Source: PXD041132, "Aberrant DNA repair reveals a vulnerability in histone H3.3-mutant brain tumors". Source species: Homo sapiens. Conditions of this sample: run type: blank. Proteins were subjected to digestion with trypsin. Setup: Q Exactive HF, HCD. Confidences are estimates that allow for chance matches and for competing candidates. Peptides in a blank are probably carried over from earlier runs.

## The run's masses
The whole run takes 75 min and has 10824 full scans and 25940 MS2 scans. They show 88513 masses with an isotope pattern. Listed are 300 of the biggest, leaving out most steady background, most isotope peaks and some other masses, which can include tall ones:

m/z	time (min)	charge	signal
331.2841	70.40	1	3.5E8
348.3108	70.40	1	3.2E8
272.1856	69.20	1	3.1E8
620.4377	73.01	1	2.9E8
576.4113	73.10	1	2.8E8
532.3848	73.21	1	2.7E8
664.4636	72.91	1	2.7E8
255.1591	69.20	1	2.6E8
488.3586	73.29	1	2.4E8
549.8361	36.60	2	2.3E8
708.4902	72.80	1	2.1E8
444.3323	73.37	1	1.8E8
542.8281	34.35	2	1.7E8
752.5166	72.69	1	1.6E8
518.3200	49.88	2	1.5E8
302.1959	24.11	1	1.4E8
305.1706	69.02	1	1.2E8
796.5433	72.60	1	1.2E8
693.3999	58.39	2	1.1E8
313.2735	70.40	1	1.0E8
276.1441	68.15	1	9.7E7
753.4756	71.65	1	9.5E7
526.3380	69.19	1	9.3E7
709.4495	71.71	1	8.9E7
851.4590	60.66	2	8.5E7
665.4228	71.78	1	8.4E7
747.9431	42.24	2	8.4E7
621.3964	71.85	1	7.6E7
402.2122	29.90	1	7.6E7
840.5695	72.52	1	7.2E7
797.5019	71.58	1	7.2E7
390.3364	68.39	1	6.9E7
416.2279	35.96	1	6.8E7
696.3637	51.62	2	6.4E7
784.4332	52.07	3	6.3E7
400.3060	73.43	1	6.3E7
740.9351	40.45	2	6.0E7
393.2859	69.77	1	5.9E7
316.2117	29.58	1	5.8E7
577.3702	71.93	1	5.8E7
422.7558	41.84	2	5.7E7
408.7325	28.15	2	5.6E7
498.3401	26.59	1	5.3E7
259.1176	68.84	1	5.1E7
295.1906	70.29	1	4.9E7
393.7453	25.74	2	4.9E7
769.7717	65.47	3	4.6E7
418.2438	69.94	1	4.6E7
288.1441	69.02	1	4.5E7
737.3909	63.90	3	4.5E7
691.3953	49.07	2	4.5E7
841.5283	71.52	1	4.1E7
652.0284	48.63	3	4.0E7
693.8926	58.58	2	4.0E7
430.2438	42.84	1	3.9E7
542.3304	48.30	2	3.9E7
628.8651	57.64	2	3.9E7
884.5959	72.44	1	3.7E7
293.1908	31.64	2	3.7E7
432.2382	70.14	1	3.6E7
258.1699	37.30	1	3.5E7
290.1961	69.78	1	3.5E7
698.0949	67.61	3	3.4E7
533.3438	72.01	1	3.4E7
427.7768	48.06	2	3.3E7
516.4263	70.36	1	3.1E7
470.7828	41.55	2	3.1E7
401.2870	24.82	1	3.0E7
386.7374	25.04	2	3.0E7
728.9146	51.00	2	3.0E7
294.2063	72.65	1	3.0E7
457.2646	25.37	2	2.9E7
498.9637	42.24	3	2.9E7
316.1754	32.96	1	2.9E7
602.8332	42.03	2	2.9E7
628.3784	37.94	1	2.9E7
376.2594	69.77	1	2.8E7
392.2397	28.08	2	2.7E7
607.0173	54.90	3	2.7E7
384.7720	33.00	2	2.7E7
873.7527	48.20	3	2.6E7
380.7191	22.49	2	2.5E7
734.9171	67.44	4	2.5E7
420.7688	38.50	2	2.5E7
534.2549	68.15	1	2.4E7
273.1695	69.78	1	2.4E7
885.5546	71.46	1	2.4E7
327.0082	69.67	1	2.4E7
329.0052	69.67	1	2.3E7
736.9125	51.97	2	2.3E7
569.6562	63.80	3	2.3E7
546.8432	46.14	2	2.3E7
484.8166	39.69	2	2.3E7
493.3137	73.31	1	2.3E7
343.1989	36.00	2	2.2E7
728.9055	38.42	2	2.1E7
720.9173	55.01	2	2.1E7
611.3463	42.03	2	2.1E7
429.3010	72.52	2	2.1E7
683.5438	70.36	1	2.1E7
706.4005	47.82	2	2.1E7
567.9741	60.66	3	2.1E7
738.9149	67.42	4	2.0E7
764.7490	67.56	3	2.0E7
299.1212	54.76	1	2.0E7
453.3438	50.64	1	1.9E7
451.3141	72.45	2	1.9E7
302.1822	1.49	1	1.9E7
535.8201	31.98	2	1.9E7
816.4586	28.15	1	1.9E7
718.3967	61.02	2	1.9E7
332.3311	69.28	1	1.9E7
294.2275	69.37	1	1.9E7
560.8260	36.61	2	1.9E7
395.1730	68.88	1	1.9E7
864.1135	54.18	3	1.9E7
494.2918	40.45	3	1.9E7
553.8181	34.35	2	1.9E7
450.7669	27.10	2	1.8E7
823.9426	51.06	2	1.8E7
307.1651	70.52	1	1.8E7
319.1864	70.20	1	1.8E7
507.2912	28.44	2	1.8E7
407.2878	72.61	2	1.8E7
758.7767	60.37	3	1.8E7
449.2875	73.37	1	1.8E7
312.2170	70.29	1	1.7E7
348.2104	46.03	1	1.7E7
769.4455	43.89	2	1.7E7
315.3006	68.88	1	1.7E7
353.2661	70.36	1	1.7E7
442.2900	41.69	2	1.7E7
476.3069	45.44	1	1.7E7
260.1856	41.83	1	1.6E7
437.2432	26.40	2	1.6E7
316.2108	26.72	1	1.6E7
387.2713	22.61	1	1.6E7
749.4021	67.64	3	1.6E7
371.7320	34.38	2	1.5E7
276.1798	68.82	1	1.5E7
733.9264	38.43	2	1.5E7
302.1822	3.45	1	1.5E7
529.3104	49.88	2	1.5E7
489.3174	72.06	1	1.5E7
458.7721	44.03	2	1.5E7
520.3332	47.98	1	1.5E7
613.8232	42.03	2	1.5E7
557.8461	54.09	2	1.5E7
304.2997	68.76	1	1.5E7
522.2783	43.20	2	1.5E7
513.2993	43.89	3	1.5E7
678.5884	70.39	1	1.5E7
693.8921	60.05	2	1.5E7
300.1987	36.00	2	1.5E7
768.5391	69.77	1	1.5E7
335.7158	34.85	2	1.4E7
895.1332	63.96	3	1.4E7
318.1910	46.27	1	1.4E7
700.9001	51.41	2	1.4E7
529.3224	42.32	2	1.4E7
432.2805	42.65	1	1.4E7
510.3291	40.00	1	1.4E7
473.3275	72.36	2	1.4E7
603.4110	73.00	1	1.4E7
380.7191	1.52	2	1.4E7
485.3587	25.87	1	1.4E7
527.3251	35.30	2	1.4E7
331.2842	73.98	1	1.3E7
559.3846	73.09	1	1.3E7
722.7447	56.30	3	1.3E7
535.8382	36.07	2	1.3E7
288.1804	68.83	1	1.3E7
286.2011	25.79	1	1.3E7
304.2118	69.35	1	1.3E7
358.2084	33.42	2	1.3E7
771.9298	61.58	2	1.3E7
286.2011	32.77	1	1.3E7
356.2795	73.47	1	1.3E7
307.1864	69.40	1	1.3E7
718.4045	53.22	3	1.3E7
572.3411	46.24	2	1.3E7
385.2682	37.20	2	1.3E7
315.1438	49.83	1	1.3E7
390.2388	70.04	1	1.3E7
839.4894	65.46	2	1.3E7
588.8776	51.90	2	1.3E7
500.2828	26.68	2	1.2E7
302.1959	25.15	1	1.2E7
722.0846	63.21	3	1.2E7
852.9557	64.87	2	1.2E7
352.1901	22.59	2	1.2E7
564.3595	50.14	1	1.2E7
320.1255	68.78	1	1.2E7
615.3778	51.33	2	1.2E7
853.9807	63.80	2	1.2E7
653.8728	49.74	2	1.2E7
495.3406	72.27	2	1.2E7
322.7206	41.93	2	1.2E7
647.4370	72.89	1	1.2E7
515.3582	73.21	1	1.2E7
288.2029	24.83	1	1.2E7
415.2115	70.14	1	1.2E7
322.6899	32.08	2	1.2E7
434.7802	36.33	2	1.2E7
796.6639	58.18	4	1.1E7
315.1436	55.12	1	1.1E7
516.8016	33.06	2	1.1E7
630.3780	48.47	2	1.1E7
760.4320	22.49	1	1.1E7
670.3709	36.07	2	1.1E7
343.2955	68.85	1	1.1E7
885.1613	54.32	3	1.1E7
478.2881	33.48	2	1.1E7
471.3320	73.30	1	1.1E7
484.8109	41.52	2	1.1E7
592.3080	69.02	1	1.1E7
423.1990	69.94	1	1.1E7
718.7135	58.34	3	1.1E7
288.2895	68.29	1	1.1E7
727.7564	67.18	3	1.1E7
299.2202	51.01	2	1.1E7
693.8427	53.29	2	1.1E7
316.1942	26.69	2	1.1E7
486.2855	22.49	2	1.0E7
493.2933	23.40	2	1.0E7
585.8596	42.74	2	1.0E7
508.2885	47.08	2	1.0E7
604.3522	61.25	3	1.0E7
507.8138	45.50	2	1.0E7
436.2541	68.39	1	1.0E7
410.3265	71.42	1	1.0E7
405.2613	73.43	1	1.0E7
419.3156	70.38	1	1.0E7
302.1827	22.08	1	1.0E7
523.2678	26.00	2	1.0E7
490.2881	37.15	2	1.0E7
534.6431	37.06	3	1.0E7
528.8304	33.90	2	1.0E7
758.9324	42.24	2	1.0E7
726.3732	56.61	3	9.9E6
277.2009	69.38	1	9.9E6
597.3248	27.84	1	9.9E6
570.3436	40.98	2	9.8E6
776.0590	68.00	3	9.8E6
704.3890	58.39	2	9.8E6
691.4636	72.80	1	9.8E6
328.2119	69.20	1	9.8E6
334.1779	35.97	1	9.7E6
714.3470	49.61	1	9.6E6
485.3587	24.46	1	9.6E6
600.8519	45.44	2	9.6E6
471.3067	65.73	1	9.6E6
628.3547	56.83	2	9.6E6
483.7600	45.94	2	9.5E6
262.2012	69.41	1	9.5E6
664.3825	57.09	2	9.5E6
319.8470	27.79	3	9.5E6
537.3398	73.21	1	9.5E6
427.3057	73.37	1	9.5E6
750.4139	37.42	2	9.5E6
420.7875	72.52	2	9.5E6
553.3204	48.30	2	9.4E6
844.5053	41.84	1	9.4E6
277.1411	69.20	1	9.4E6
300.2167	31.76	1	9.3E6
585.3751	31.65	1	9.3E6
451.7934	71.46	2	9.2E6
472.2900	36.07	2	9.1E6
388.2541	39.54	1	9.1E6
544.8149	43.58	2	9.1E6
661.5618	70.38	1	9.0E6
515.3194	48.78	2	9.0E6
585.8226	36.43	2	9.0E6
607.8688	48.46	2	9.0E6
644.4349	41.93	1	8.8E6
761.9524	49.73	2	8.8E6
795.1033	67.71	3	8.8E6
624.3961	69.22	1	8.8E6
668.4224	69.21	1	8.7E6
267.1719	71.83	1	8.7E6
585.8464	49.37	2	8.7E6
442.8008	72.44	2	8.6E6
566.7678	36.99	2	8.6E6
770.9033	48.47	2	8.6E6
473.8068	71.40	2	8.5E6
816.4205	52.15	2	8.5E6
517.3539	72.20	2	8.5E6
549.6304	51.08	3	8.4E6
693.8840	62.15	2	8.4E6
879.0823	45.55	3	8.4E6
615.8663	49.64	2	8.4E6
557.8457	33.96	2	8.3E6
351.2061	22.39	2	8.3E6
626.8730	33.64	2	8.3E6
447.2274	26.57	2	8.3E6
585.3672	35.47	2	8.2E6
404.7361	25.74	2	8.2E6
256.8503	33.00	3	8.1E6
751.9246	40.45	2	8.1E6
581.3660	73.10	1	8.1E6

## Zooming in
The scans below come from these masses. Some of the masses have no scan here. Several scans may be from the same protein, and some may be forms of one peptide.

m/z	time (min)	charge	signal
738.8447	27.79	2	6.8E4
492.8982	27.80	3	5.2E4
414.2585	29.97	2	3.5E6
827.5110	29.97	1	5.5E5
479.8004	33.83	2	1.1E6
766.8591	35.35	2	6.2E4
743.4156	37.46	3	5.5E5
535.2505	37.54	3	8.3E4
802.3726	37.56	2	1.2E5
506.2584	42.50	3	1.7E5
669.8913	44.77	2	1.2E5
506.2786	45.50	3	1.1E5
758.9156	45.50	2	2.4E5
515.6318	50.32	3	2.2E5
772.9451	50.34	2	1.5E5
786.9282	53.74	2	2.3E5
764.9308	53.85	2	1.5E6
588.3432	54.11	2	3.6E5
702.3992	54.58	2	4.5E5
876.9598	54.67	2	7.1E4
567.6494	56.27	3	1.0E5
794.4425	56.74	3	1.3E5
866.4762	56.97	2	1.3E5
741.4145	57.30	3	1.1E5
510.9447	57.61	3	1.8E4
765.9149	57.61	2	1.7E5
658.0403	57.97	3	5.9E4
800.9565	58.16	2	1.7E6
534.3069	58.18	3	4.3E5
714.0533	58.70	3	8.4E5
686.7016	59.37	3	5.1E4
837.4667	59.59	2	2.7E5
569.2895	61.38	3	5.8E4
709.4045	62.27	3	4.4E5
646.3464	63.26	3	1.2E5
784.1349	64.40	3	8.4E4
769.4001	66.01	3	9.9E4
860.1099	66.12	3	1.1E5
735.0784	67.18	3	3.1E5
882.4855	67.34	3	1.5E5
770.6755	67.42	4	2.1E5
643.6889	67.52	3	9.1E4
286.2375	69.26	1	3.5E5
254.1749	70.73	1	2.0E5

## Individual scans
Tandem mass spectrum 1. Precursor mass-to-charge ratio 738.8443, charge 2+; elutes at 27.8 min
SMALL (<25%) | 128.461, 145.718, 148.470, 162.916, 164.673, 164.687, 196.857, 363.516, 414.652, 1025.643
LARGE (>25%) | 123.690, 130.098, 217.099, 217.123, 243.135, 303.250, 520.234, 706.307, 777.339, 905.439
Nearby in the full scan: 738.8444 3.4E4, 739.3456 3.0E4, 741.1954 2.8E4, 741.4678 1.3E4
Proposed sequence: LEEAEKAADESER
Probability correct: 0.90
Ions assigned: 243.135: b2, 520.234: y4, 706.307: y6, 777.339: y7, 905.439: y8

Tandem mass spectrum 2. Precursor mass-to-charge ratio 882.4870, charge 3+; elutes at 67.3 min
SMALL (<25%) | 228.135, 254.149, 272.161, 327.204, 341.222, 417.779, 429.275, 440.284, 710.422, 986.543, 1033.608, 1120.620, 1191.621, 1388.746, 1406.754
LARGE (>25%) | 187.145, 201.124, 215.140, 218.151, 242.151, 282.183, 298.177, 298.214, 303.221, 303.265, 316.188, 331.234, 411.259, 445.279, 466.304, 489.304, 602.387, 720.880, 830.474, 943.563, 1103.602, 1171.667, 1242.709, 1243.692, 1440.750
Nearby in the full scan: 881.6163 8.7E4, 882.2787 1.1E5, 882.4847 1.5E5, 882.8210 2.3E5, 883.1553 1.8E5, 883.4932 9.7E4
Proposed sequence: TLTIVDTGIGM[Oxidation]TK[Propionyl]ADLINNLGTIAK
Probability correct: 0.20
Lower-ranked matches: TLTLVDTGIGM[Oxidation]TK[Propionyl]ADLINNLGTIAK (0.20); anything else (0.60)
Leucine and isoleucine cannot be told apart here.
Ions assigned (first sequence): 187.145: a2, 201.124: y2-NH3, 215.140: b2, 218.151: y2, 228.135: int IN, 254.149: int TGI-H2O, 272.161: int TGI, 298.177: b3-H2O, 316.188: b3, 331.234: y3, 341.222: int LIN, 411.259: b4-H2O, 429.275: b4, 489.304: y5, 602.387: y6, 830.474: y8, 943.563: y9, 1171.667: y11, 1242.709: y12

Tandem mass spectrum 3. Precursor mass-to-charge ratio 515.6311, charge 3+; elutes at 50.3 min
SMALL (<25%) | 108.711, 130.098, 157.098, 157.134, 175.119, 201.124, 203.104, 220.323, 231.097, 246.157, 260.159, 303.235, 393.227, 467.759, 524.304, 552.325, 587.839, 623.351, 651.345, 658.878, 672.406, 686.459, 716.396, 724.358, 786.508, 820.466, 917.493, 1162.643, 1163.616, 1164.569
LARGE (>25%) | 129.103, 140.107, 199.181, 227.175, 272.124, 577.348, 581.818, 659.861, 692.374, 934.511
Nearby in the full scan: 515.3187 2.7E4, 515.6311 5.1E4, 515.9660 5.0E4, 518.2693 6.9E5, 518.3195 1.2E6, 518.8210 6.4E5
Proposed sequence: IIGVDINKDK[Propionyl]FAR
Probability correct: 0.90
Ions assigned: 129.103: int GV-CO, 157.098: int GV, 175.119: y1, 199.181: a2, 227.175: b2, 246.157: y2, 272.124: int GVD, 393.227: y3, 467.759: y7²⁺, 524.304: y8²⁺, 577.348: y4, 581.818: y9²⁺, 651.345: y11-NH3²⁺, 659.861: y11²⁺, 692.374: y5, 716.396: y12²⁺, 820.466: y6, 917.493: y7-NH3, 934.511: y7, 1162.643: y9

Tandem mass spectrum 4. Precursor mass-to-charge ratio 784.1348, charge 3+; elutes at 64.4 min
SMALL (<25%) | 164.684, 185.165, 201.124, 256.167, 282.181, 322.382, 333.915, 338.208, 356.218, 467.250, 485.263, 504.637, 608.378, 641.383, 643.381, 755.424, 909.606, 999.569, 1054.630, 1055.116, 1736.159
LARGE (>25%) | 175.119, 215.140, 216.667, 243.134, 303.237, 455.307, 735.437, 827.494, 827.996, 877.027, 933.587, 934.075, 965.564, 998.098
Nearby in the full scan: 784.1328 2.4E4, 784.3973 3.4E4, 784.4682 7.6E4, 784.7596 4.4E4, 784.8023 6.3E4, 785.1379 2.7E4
Proposed sequence: ELLEIVK[Propionyl]K[Propionyl]NFDLRPGVIVR
Probability correct: 0.90
Ions assigned: 175.119: y1, 215.140: a2, 243.134: b2, 338.208: b3-H2O, 356.218: b3, 455.307: y8²⁺, 467.250: b4-H2O, 485.263: b4, 643.381: y11²⁺, 735.437: y12²⁺, 827.494: y13²⁺, 827.996: y13²⁺ M+1, 877.027: y14²⁺, 909.606: y8, 933.587: y15²⁺, 998.098: y16²⁺, 1054.630: y17²⁺

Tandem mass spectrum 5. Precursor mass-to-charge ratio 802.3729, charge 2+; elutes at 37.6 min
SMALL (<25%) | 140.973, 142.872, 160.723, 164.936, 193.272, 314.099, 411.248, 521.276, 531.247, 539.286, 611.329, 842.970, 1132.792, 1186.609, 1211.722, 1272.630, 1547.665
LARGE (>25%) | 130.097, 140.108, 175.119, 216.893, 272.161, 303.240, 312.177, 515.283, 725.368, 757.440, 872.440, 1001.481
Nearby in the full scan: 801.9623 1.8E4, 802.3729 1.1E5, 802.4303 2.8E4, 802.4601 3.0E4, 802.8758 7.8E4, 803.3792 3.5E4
Proposed sequence: DSESK[Propionyl]EFNAEVHR
Probability correct: 0.90
Ions assigned: 175.119: y1, 272.161: int SK[Propionyl], 312.177: y2, 314.099: b3-H2O, 411.248: y3, 611.329: y5, 725.368: y6, 872.440: y7, 1001.481: y8, 1272.630: y10

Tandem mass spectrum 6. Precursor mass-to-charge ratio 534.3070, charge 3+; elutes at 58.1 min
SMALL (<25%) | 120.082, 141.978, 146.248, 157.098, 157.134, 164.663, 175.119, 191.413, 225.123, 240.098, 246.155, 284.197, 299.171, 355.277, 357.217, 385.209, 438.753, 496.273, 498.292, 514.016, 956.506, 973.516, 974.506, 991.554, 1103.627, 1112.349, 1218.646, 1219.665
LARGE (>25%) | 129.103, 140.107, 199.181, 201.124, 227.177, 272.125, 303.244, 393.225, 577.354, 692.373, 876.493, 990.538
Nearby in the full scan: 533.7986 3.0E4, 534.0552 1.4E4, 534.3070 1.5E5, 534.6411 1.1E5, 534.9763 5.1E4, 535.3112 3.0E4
Relative to scan 3, the neutral mass is about 56.03 Da heavier. Recurring here: scan 3's b2, y1, y2, y3 and y5. Moved by the same mass: scan 3's y6 to 876.493, y7 to 990.538, y9 to 1218.646.
Proposed sequence: IIGVDINK[Propionyl]DK[Propionyl]FAR
Probability correct: 0.90
Ions assigned: 120.082: F immonium, 129.103: int GV-CO, 157.098: int GV, 175.119: y1, 199.181: a2, 227.177: b2, 246.155: y2, 272.125: int GVD, 284.197: b3, 299.171: int NK[Propionyl], 385.209: int IGVD, 393.225: y3, 438.753: y6²⁺, 498.292: b5, 692.373: y5, 876.493: y6, 973.516: y7-NH3, 990.538: y7, 1103.627: y8, 1218.646: y9

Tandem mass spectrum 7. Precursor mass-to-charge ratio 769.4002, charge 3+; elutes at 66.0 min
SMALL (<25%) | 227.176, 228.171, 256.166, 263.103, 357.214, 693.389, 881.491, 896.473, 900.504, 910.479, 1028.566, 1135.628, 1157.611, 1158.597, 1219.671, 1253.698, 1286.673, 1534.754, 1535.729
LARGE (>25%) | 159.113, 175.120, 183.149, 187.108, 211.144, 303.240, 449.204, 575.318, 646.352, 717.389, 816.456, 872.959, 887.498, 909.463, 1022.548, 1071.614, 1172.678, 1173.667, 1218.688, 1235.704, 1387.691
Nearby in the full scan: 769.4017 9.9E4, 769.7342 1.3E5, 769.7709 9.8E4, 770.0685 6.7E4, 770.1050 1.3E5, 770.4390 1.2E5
Proposed sequence: SVFDIPIFTEEFLNHSK[Propionyl]AR
Probability correct: 0.85
Lower-ranked matches: anything else (0.15)
Ions assigned: 159.113: a2, 175.120: y1, 187.108: b2, 449.204: b4, 872.959: y14²⁺, 881.491: y7, 1028.566: y8, 1157.611: y9, 1286.673: y10, 1387.691: y11, 1534.754: y12

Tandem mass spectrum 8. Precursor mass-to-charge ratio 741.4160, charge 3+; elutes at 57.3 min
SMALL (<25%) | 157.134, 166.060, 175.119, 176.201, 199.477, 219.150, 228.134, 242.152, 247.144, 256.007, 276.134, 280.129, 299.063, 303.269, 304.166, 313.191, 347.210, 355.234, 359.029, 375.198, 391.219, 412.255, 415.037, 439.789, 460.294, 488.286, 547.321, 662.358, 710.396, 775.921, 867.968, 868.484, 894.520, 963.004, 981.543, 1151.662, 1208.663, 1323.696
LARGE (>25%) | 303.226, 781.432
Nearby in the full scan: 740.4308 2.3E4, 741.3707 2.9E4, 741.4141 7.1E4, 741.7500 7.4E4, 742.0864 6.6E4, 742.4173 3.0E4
Proposed sequence: VFGALK[Propionyl]GAVDGGLSIPHSTK[Propionyl]R
Probability correct: 0.90
Ions assigned: 175.119: y1, 219.150: a2, 228.134: int GAV, 242.152: int K[Propionyl]G, 247.144: b2, 276.134: int FGA, 304.166: b3, 347.210: a4, 355.234: int LK[Propionyl]G, 375.198: b4, 391.219: y6²⁺, 412.255: int K[Propionyl]GAV, 460.294: y3, 488.286: b5, 547.321: y4, 662.358: y12²⁺, 775.921: y15²⁺, 781.432: y6, 867.968: y16²⁺, 894.520: y7, 981.543: y8, 1151.662: y10, 1208.663: y11, 1323.696: y12

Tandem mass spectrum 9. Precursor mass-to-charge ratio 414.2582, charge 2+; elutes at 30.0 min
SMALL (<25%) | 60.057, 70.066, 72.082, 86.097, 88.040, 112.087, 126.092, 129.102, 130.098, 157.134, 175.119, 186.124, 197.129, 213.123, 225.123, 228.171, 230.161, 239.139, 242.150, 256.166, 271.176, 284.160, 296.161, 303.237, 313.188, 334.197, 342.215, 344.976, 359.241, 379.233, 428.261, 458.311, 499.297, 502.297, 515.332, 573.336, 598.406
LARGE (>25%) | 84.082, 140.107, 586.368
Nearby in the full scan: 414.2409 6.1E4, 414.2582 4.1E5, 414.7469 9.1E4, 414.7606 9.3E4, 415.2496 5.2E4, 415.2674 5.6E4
Proposed sequence: GK[Propionyl]AGVK[Propionyl]R
Probability correct: 0.85
Lower-ranked matches: anything else (0.15)
Ions assigned: 72.082: V immonium, 112.087: R-NH3 immonium, 175.119: y1, 225.123: b2-NH3, 242.150: b2, 296.161: b3-NH3, 313.188: b3, 342.215: y2-NH3, 359.241: y2, 458.311: y3, 515.332: y4, 586.368: y5

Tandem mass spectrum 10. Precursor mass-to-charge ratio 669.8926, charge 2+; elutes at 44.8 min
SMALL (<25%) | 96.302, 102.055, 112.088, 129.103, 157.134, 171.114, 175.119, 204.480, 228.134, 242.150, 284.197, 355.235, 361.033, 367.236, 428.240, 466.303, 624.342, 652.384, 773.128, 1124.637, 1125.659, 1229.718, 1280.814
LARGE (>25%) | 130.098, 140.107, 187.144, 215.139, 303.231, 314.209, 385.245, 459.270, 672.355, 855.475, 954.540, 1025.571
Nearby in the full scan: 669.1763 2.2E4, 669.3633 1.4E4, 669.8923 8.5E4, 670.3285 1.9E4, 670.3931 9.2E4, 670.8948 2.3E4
Proposed sequence: TLVAVK[Propionyl]PDGVQR
Probability correct: 0.85
Lower-ranked matches: anything else (0.15)
Ions assigned: 112.088: R-NH3 immonium, 171.114: int VA, 175.119: y1, 187.144: a2, 215.139: b2, 228.134: int VQ, 284.197: int VK[Propionyl], 314.209: b3, 355.235: int AVK[Propionyl], 367.236: b4-H2O, 385.245: b4, 428.240: y7²⁺, 459.270: y4, 466.303: b5-H2O, 855.475: y7, 954.540: y8, 1025.571: y9, 1124.637: y10

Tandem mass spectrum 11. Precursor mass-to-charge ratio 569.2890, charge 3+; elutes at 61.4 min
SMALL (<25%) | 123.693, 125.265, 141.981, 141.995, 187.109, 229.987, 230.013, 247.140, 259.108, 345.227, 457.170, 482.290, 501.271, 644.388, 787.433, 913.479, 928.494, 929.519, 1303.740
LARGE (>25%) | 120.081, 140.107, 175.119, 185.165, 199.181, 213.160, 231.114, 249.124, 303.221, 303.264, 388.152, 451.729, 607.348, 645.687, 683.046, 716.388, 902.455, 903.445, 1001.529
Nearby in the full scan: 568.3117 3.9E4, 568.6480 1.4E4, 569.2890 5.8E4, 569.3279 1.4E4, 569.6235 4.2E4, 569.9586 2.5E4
Proposed sequence: EFESVLVDAFSHVAR
Probability correct: 0.99
Ions assigned: 120.081: F immonium, 175.119: y1, 187.109: int SV, 249.124: a2, 259.108: b2-H2O, 345.227: y3, 388.152: b3-H2O, 451.729: y8²⁺, 482.290: y4, 501.271: y9²⁺, 607.348: y11²⁺, 716.388: y6, 787.433: y7, 902.455: y8, 1001.529: y9

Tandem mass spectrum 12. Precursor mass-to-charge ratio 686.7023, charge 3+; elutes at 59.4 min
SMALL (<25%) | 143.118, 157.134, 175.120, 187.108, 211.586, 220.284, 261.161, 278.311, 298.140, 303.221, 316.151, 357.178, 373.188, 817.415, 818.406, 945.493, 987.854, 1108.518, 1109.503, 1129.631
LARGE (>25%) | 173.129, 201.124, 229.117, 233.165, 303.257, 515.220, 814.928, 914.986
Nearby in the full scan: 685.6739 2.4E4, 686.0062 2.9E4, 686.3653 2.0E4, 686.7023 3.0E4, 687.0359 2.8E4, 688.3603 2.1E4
Proposed sequence: DLSLEEIQK[Propionyl]KLEAAEER isolated at M+1
Probability correct: 0.35
Lower-ranked matches: anything else (0.65)
Ions assigned: 175.120: y1, 201.124: a2, 229.117: b2, 298.140: b3-H2O, 316.151: b3, 814.928: y13²⁺, 817.415: y7, 914.986: y15²⁺, 945.493: y8, 1129.631: y9

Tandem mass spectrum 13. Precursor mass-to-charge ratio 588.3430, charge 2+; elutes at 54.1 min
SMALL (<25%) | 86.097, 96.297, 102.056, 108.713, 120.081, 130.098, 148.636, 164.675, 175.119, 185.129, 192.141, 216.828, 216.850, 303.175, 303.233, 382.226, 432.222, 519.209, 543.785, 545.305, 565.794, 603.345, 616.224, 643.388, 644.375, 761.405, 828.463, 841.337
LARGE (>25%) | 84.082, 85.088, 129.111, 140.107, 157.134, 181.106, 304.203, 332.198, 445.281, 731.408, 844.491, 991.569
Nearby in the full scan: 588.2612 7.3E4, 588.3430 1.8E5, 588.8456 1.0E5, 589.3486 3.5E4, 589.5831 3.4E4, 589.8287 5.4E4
Proposed sequence: K[Propionyl]IFSKQQGK[Propionyl]
Probability correct: 0.40
Lower-ranked matches: K[Propionyl]IFSK[Propionyl]QQGK (0.35); [Propionyl]-KIFSK[Propionyl]QQGK (0.05); anything else (0.20)
The fragments leave the site open.
Ions assigned (first sequence): 84.082: K-NH3 immonium, 86.097: L/I immonium, 120.081: F immonium, 157.134: a1, 185.129: y1-H2O, 445.281: b3, 643.388: b5-NH3, 644.375: y5, 731.408: y6, 991.569: y8

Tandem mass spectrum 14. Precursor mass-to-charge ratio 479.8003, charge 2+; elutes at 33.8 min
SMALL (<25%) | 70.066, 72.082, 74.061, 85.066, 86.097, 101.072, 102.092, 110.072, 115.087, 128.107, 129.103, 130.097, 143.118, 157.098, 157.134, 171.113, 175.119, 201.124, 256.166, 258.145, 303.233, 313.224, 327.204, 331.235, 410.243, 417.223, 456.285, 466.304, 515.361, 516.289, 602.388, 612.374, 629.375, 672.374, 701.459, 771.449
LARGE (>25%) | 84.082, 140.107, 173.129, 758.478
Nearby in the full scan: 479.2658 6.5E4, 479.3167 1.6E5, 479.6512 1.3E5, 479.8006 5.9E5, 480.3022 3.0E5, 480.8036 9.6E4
Proposed sequence: TVGVSK[Propionyl]K[Propionyl]K
Probability correct: 0.90
Ions assigned: 72.082: V immonium, 74.061: a1, 84.082: K-NH3 immonium, 129.103: y1-H2O, 157.098: int VG, 173.129: a2, 201.124: b2, 256.166: int VGV, 258.145: b3, 313.224: y2-H2O, 331.235: y2, 456.285: int SK[Propionyl]K[Propionyl], 515.361: y3, 602.388: y4, 701.459: y5, 758.478: y6

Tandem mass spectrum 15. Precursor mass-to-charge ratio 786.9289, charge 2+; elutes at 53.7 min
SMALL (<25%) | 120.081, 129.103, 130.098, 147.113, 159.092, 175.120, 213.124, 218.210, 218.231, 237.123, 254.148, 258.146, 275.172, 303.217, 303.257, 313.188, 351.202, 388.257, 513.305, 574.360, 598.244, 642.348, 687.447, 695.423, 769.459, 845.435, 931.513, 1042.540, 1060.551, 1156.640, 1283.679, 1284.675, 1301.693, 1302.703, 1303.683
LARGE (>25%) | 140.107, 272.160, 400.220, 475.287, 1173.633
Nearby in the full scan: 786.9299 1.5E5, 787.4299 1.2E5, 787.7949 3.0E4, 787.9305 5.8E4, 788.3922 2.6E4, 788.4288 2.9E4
Proposed sequence: SK[Propionyl]QLEDELVSLQK
Probability correct: 0.90
Ions assigned: 129.103: y1-H2O, 147.113: y1, 254.148: b2-H2O, 258.146: y2-NH3, 272.160: b2, 275.172: y2, 313.188: int K[Propionyl]Q, 388.257: y3, 400.220: b3, 475.287: y4, 513.305: b4, 574.360: y5, 642.348: b5, 687.447: y6, 931.513: y8, 1042.540: y9-H2O, 1060.551: y9, 1173.633: y10, 1283.679: y11-H2O, 1284.675: y11-NH3, 1301.693: y11, 1302.703: y11 M+1

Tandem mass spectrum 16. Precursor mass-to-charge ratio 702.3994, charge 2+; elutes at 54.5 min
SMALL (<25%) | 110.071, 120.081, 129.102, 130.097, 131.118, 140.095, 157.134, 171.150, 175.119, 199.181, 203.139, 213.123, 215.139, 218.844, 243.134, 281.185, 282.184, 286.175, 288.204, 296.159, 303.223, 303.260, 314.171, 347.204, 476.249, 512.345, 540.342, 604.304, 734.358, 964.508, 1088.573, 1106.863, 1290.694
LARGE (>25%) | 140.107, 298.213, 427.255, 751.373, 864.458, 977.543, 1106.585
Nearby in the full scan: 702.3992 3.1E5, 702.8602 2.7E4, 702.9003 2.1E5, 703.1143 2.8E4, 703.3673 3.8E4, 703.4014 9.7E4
Proposed sequence: LK[Propionyl]ELIFQETAR
Probability correct: 0.90
Ions assigned: 120.081: F immonium, 175.119: y1, 215.139: int EL-CO, 243.134: int EL, 281.185: b2-NH3, 286.175: int K[Propionyl]E-CO, 296.159: int K[Propionyl]E-H2O, 298.213: b2, 314.171: int K[Propionyl]E, 347.204: y3, 427.255: b3, 476.249: y4, 512.345: a4, 540.342: b4, 604.304: y5, 751.373: y6, 864.458: y7, 977.543: y8, 1088.573: y9-H2O, 1106.585: y9, 1290.694: y10

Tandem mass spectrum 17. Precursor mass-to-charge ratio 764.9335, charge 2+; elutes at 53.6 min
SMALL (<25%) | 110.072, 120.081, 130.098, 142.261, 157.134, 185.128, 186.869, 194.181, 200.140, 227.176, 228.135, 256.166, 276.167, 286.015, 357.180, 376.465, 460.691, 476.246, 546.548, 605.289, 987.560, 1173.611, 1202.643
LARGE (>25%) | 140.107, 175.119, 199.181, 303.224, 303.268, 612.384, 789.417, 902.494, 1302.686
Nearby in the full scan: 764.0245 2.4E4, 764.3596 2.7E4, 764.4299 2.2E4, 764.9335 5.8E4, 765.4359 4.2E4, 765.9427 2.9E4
Proposed sequence: ILTDK[Propionyl]LK[Propionyl]EAETR
Probability correct: 0.90
Ions assigned: 175.119: y1, 199.181: a2, 227.176: b2, 276.167: y2, 476.246: y4, 605.289: y5, 789.417: y6, 902.494: y7, 1302.686: y10

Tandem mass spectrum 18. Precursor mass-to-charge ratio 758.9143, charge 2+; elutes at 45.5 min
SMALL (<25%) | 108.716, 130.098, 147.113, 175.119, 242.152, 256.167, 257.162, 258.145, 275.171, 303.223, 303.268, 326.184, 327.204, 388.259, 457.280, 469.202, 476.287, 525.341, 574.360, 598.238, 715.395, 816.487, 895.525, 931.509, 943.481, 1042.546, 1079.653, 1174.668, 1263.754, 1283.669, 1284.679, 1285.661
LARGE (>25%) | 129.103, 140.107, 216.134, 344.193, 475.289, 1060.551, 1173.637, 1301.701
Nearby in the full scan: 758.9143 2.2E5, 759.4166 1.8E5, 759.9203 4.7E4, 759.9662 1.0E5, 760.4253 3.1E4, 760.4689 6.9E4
Compared with scan 15, this peptide measures about 56.03 Da lighter. Recurring here: scan 15's y2, y3, y4, y5, y8, y9, y10 and y11. Moved by the same mass: that scan's b2 to 216.134, b3 to 344.193, b4 to 457.280.
Proposed sequence: SKQLEDELVSLQK
Probability correct: 0.99
Ions assigned: 129.103: y1-H2O, 147.113: y1, 216.134: b2, 242.152: int QL, 257.162: y2-H2O, 258.145: y2-NH3, 275.171: y2, 326.184: b3-H2O, 344.193: b3, 388.259: y3, 457.280: b4, 475.289: y4, 574.360: y5, 715.395: y12²⁺, 816.487: y7, 931.509: y8, 943.481: b8, 1042.546: b9, 1060.551: y9, 1173.637: y10, 1283.669: y11-H2O, 1284.679: y11-NH3, 1301.701: y11

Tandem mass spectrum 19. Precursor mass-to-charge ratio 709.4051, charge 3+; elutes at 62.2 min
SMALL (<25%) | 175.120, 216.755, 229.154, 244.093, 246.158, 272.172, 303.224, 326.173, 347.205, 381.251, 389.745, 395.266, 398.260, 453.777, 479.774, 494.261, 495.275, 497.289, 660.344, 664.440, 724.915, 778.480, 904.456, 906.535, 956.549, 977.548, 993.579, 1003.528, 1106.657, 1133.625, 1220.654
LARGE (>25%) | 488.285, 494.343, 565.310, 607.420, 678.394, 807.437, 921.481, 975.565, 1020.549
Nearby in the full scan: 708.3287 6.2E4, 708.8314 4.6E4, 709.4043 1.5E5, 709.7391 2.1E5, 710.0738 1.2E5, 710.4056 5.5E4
Proposed sequence: unassigned

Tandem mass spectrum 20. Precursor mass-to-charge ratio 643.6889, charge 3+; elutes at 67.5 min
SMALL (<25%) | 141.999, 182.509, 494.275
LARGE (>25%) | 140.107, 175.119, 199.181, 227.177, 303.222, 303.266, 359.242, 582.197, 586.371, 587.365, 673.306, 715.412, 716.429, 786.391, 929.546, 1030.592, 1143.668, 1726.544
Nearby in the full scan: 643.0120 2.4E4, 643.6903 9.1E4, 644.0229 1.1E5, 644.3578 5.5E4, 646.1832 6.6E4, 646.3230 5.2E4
Proposed sequence: ILDDDTIITTLENLK[Propionyl]R
Probability correct: 0.90
Ions assigned: 175.119: y1, 199.181: a2, 227.177: b2, 359.242: y2, 586.371: y4, 673.306: b6, 715.412: y5, 786.391: b7, 929.546: y7, 1030.592: y8, 1143.668: y9

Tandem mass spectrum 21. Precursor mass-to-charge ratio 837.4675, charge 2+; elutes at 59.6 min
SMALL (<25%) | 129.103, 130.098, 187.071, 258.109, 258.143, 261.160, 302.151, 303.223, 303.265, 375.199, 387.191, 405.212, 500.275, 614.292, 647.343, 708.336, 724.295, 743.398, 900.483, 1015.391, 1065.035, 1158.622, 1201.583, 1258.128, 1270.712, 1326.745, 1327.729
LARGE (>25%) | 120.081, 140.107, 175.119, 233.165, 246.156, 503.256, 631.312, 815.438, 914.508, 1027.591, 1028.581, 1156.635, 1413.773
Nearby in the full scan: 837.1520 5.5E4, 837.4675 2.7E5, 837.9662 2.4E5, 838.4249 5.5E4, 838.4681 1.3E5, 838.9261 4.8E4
Proposed sequence: FLSGLELVK[Propionyl]QGAEAR
Probability correct: 0.90
Ions assigned: 120.081: F immonium, 175.119: y1, 233.165: a2, 246.156: y2, 258.109: int GAE, 258.143: int LSG, 261.160: b2, 375.199: y3, 387.191: int SGLE, 405.212: b4, 503.256: y5, 614.292: y6-NH3, 631.312: y6, 647.343: b6, 815.438: y7, 914.508: y8, 1027.591: y9, 1156.635: y10, 1326.745: y12, 1413.773: y13

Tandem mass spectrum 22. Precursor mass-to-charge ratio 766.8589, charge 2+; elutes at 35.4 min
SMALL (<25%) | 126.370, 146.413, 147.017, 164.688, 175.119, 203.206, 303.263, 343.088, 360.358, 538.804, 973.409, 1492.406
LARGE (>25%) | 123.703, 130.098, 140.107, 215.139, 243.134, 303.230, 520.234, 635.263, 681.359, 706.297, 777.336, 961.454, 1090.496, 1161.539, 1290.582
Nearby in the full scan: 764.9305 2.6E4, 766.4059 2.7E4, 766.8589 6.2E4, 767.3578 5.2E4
Relative to scan 1, the neutral mass is about 56.03 Da heavier. Shared peaks include that scan's b2, y4, y6 and y7. Moved by the same mass: that scan's y8 to 961.454.
Proposed sequence: LEEAEK[Propionyl]AADESER
Probability correct: 0.90
Ions assigned: 175.119: y1, 215.139: a2, 243.134: b2, 520.234: y4, 635.263: y5, 706.297: y6, 777.336: y7, 961.454: y8, 1090.496: y9, 1161.539: y10, 1290.582: y11

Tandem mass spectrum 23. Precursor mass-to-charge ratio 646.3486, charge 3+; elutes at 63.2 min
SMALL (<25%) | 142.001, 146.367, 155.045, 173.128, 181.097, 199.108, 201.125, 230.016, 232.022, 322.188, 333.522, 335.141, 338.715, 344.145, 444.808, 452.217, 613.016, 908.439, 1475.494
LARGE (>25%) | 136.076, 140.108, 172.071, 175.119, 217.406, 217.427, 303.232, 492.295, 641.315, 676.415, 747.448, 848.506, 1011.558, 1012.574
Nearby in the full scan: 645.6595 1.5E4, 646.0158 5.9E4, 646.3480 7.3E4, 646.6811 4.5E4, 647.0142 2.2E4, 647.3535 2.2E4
Proposed sequence: GNPTVEVDLYTAK[Propionyl]GLFR isolated at M+1
Probability correct: 0.90
Ions assigned: 136.076: Y immonium, 155.045: b2-NH3, 172.071: b2, 173.128: int TV-CO, 175.119: y1, 181.097: int PT-H2O, 199.108: int PT, 201.125: int TV, 322.188: y2, 338.715: y5²⁺, 344.145: int EVD, 452.217: b5-NH3, 492.295: y4, 641.315: int PTVEVD, 676.415: y5, 747.448: y6, 848.506: y7, 908.439: b9-NH3, 1011.558: y8

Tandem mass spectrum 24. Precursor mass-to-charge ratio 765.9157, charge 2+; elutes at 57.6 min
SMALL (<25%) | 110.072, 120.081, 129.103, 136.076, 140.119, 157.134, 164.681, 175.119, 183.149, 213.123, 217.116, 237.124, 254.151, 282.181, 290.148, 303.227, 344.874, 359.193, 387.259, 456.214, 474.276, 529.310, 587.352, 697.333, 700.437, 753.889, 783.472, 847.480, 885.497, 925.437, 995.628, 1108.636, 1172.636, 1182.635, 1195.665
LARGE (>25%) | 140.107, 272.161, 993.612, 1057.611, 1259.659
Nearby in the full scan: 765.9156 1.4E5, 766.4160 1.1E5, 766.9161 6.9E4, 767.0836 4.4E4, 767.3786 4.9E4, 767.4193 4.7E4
Proposed sequence: SK[Propionyl]SDPIM[Oxidation]LLK[Propionyl]DR
Probability correct: 0.90
Ions assigned: 175.119: y1, 254.151: b2-H2O, 272.161: b2, 290.148: y2, 359.193: b3, 456.214: b4-H2O, 529.310: y8²⁺, 587.352: y4, 700.437: y5, 783.472: y6-CH4SO, 847.480: y6, 993.612: y8-CH4SO, 1057.611: y8, 1108.636: y9-CH4SO, 1172.636: y9, 1195.665: y10-CH4SO, 1259.659: y10

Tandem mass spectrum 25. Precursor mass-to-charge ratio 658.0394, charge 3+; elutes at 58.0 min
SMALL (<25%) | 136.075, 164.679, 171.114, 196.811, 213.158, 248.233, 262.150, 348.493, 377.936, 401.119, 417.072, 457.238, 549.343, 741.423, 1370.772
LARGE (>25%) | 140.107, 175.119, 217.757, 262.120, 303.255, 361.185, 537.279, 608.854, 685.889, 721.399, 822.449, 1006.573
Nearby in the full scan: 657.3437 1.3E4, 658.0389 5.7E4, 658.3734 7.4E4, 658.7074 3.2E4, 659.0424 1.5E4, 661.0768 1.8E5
Proposed sequence: FNVIQPGPIK[Propionyl]TK[Propionyl]GAFSR
Probability correct: 0.90
Ions assigned: 175.119: y1, 213.158: int VI, 262.120: b2, 262.150: y2, 361.185: b3, 457.238: b4-NH3, 537.279: y5, 549.343: int PGPIK[Propionyl], 608.854: y10²⁺, 685.889: y12²⁺, 721.399: y6, 741.423: y13-NH3²⁺, 822.449: y7, 1006.573: y8, 1370.772: y12

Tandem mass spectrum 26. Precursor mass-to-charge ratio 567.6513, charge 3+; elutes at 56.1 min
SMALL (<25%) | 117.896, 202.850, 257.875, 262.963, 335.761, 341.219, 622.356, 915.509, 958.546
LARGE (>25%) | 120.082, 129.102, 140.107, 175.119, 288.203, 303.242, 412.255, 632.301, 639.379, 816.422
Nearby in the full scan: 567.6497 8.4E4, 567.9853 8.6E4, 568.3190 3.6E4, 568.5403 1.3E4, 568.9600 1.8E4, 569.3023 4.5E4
Proposed sequence: K[Propionyl]GVAINFVK[Propionyl]NDDIR
Probability correct: 0.45
Lower-ranked matches: [Propionyl]-KGVAINFVK[Propionyl]NDDIR (0.35); anything else (0.20)
The fragments leave the site open.
Ions assigned (first sequence): 120.082: F immonium, 175.119: y1, 288.203: y2, 341.219: b3, 412.255: b4, 622.356: b6-NH3, 632.301: y5, 639.379: b6, 816.422: y6

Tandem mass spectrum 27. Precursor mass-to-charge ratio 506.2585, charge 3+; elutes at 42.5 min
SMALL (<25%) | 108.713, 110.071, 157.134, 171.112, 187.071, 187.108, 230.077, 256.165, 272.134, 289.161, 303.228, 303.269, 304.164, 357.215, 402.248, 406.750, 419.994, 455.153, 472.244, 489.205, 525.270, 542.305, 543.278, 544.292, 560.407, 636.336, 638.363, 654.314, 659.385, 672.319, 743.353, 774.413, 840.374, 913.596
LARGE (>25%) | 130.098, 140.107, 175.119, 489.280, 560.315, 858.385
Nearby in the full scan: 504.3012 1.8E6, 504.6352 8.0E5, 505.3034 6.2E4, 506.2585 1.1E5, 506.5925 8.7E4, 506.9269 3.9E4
Proposed sequence: [Propionyl]-KATDAEADVASLNR
Probability correct: 0.75
Lower-ranked matches: K[Propionyl]ATDAEADVASLNR (0.10)
The fragments leave the site open.
Ions assigned (first sequence): 157.134: a1, 171.112: int VA, 175.119: y1, 187.071: int DA, 256.165: b2, 272.134: y2-NH3, 289.161: y2, 357.215: b3, 402.248: y3, 472.244: b4, 489.280: y4, 525.270: b5-H2O, 542.305: y5-H2O, 543.278: b5, 560.315: y5, 654.314: b6-H2O, 659.385: y6, 672.319: b6, 743.353: b7, 774.413: y7, 840.374: b8-H2O, 858.385: b8

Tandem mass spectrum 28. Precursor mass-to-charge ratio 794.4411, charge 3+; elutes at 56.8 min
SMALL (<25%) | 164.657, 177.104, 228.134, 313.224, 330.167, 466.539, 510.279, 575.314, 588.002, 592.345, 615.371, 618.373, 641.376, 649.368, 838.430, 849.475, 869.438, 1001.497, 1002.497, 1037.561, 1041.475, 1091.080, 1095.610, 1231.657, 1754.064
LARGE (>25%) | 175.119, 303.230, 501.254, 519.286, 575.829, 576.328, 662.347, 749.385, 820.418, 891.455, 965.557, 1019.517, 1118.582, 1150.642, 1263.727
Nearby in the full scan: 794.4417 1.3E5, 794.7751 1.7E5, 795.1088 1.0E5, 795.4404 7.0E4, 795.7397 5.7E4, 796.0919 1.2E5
Proposed sequence: K[Propionyl]KPAGPSVSELIVQAASSSK[Propionyl]ER
Probability correct: 0.45
Lower-ranked matches: KK[Propionyl]PAGPSVSELIVQAASSSK[Propionyl]ER (0.40); anything else (0.15)
The fragments leave the site open.
Ions assigned (first sequence): 175.119: y1, 228.134: int VQ, 313.224: b2, 330.167: int SEL, 501.254: y9-H2O²⁺, 510.279: b10-H2O²⁺, 519.286: b10²⁺, 575.314: y4, 575.829: b11²⁺, 662.347: y5, 749.385: y6, 820.418: y7, 891.455: y8, 1001.497: y9-H2O, 1002.497: y9-NH3, 1019.517: y9, 1037.561: b10, 1118.582: y10, 1150.642: b11, 1231.657: y11, 1263.727: b12

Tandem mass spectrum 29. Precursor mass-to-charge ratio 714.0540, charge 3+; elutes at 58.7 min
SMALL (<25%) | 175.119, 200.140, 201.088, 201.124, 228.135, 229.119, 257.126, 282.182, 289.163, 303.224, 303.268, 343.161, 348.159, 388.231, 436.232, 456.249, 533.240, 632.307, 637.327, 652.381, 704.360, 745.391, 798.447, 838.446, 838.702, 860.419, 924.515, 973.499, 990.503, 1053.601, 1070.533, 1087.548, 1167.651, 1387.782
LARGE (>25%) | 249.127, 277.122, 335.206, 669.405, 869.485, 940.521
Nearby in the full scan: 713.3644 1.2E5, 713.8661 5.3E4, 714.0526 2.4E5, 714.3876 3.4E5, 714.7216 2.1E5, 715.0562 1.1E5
Proposed sequence: M[Oxidation]IASQVVDINLAAEPK[Propionyl]VNR
Probability correct: 0.90
Ions assigned: 175.119: y1, 200.140: int QV-CO, 201.088: int AE, 201.124: int DI-CO, 228.135: int QV, 229.119: int DI, 282.182: int PK[Propionyl], 289.163: y2, 335.206: y5²⁺, 343.161: int DIN, 388.231: y3, 456.249: int DINL, 652.381: y5-NH3, 669.405: y5, 745.391: b7, 798.447: y6, 860.419: b8, 869.485: y7, 940.521: y8, 973.499: b9, 1053.601: y9, 1087.548: b10, 1167.651: y10

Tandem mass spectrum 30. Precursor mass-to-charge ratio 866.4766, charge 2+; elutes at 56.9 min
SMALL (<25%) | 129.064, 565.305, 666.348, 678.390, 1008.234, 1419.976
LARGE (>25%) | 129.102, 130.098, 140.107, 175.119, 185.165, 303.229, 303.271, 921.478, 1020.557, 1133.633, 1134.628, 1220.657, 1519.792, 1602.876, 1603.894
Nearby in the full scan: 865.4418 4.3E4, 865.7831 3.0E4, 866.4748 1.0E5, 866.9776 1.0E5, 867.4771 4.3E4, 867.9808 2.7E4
Proposed sequence: VIGNQSLVNELAFTAR
Probability correct: 0.99
Ions assigned: 175.119: y1, 185.165: a2, 565.305: y5, 666.348: y12-NH3²⁺, 678.390: y6, 921.478: y8, 1020.557: y9, 1133.633: y10, 1134.628: y10 M+1, 1220.657: y11, 1519.792: y14

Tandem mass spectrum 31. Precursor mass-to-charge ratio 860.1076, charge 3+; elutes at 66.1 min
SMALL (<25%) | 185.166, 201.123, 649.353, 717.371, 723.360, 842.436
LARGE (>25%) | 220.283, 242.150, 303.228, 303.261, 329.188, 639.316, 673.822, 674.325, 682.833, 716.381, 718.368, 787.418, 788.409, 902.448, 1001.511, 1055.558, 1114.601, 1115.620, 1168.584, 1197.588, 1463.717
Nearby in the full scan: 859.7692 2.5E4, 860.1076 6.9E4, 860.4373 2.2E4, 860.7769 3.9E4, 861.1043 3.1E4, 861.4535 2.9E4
Proposed sequence: K[Propionyl]GPEFTREFESVLVDAFSHVAR isolated at M+1
Probability correct: 0.25
Lower-ranked matches: [Propionyl]-KGPEFTREFESVLVDAFSHVAR isolated at M+1 (0.15); anything else (0.60)
The fragments leave the site open.
Ions assigned (first sequence): 242.150: b2, 639.316: b10²⁺, 673.822: b11-H2O²⁺, 674.325: b11-NH3²⁺, 682.833: b11²⁺, 716.381: y6, 723.360: b12-H2O²⁺, 787.418: y7, 902.448: y8, 1001.511: b8, 1055.558: y18²⁺, 1114.601: y10, 1168.584: y20²⁺, 1463.717: b12

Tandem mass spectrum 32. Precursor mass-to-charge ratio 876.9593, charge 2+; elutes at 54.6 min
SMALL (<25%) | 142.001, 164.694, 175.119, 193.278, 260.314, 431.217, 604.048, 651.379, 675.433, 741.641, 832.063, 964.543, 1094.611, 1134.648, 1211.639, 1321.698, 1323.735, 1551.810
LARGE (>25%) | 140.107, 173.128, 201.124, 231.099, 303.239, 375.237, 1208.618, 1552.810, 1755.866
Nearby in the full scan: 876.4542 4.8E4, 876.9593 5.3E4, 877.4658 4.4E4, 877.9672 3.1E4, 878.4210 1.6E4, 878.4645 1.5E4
Proposed sequence: TVTEIDEK[Propionyl]EYISLR isolated at M+1
Probability correct: 0.90
Ions assigned: 173.128: a2, 175.119: y1, 201.124: b2, 231.099: int TE, 375.237: y3, 431.217: b4, 651.379: y5, 964.543: y7, 1208.618: y9, 1321.698: y10, 1551.810: y12, 1552.810: y12 M+1

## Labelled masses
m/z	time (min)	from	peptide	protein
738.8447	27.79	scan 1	LEEAEKAADESER	TPM1 (or a close relative)
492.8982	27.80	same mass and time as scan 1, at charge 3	LEEAEKAADESER	TPM1 (or a close relative)
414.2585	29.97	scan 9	GK[Propionyl]AGVK[Propionyl]R	HNRNPC
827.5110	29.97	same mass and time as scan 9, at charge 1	GK[Propionyl]AGVK[Propionyl]R	HNRNPC
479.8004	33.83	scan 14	TVGVSK[Propionyl]K[Propionyl]K	RPS18
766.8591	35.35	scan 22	LEEAEK[Propionyl]AADESER	TPM1 (or a close relative)
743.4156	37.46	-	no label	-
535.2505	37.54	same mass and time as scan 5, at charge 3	DSESK[Propionyl]EFNAEVHR	RPL5
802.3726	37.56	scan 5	DSESK[Propionyl]EFNAEVHR	RPL5
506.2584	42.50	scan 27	[Propionyl]-KATDAEADVASLNR (site uncertain)	TPM1 (or a close relative)
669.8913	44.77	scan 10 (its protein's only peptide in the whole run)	TLVAVK[Propionyl]PDGVQR	NME4 (rests on one peptide)
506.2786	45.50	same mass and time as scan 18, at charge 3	SKQLEDELVSLQK	TPM1
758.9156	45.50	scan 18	SKQLEDELVSLQK	TPM1
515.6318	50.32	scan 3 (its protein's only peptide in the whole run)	IIGVDINKDK[Propionyl]FAR	ADH5 (rests on one peptide)
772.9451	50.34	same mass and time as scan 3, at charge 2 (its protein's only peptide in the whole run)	IIGVDINKDK[Propionyl]FAR	ADH5 (rests on one peptide)
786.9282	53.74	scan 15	SK[Propionyl]QLEDELVSLQK	TPM1
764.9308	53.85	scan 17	ILTDK[Propionyl]LK[Propionyl]EAETR	TPM3 (or a close relative)
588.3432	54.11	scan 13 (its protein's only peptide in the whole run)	K[Propionyl]IFSKQQGK[Propionyl] (only a guess)	PKN1 (or a close relative), if the peptide is right (rests on one peptide)
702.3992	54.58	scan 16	LK[Propionyl]ELIFQETAR	MAPK3
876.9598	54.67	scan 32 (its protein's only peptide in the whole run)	TVTEIDEK[Propionyl]EYISLR isolated at M+1	PSME3 (rests on one peptide)
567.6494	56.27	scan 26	K[Propionyl]GVAINFVK[Propionyl]NDDIR (only a guess)	EIF4A3, if the peptide is right
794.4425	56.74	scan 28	K[Propionyl]KPAGPSVSELIVQAASSSK[Propionyl]ER (site uncertain)	H1-1
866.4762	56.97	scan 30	VIGNQSLVNELAFTAR	ECH1
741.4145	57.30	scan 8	VFGALK[Propionyl]GAVDGGLSIPHSTK[Propionyl]R	RPL5
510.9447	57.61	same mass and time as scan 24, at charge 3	SK[Propionyl]SDPIM[Oxidation]LLK[Propionyl]DR	PDHA1
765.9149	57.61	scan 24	SK[Propionyl]SDPIM[Oxidation]LLK[Propionyl]DR	PDHA1
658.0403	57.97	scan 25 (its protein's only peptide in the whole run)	FNVIQPGPIK[Propionyl]TK[Propionyl]GAFSR	DECR1 (rests on one peptide)
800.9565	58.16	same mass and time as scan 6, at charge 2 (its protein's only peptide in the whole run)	IIGVDINK[Propionyl]DK[Propionyl]FAR	ADH5 (rests on one peptide)
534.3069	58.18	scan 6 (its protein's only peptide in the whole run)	IIGVDINK[Propionyl]DK[Propionyl]FAR	ADH5 (rests on one peptide)
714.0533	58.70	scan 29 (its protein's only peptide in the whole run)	M[Oxidation]IASQVVDINLAAEPK[Propionyl]VNR	HNRNPCL1 (or a close relative) (rests on one peptide)
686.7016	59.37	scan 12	DLSLEEIQK[Propionyl]KLEAAEER isolated at M+1 (only a guess)	STMN1 (or a close relative), if the peptide is right
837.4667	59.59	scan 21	FLSGLELVK[Propionyl]QGAEAR	TP53RK
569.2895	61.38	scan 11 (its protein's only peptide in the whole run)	EFESVLVDAFSHVAR	RPRD1B (rests on one peptide)
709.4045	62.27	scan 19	no label	-
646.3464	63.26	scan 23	GNPTVEVDLYTAK[Propionyl]GLFR isolated at M+1	ENO2
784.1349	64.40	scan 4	ELLEIVK[Propionyl]K[Propionyl]NFDLRPGVIVR	MAT2A
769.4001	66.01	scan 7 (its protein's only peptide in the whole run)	SVFDIPIFTEEFLNHSK[Propionyl]AR	HMG20A (rests on one peptide)
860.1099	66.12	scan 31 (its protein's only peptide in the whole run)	K[Propionyl]GPEFTREFESVLVDAFSHVAR isolated at M+1 (only a guess)	RPRD1B, if the peptide is right (rests on one peptide)
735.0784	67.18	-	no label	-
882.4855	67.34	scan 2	TLTIVDTGIGM[Oxidation]TK[Propionyl]ADLINNLGTIAK (only a guess)	HSP90AB1 (or a close relative), if the peptide is right
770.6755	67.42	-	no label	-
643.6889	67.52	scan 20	ILDDDTIITTLENLK[Propionyl]R	DYNC1H1
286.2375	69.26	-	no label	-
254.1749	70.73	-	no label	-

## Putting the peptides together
- Scans 1, 15, 18, 22 and 27: 3 peptides of Tropomyosin alpha-1 chain (TPM1, P09493). These scans cover residues 36-48, 77-90 and 113-125 of its 284 residues. 2 of the peptides could also come from a close relative.
- Scans 5 and 8: 2 peptides of Large ribosomal subunit protein uL18 (RPL5, P46777). These scans cover residues 159-179 and 184-196 of its 297 residues.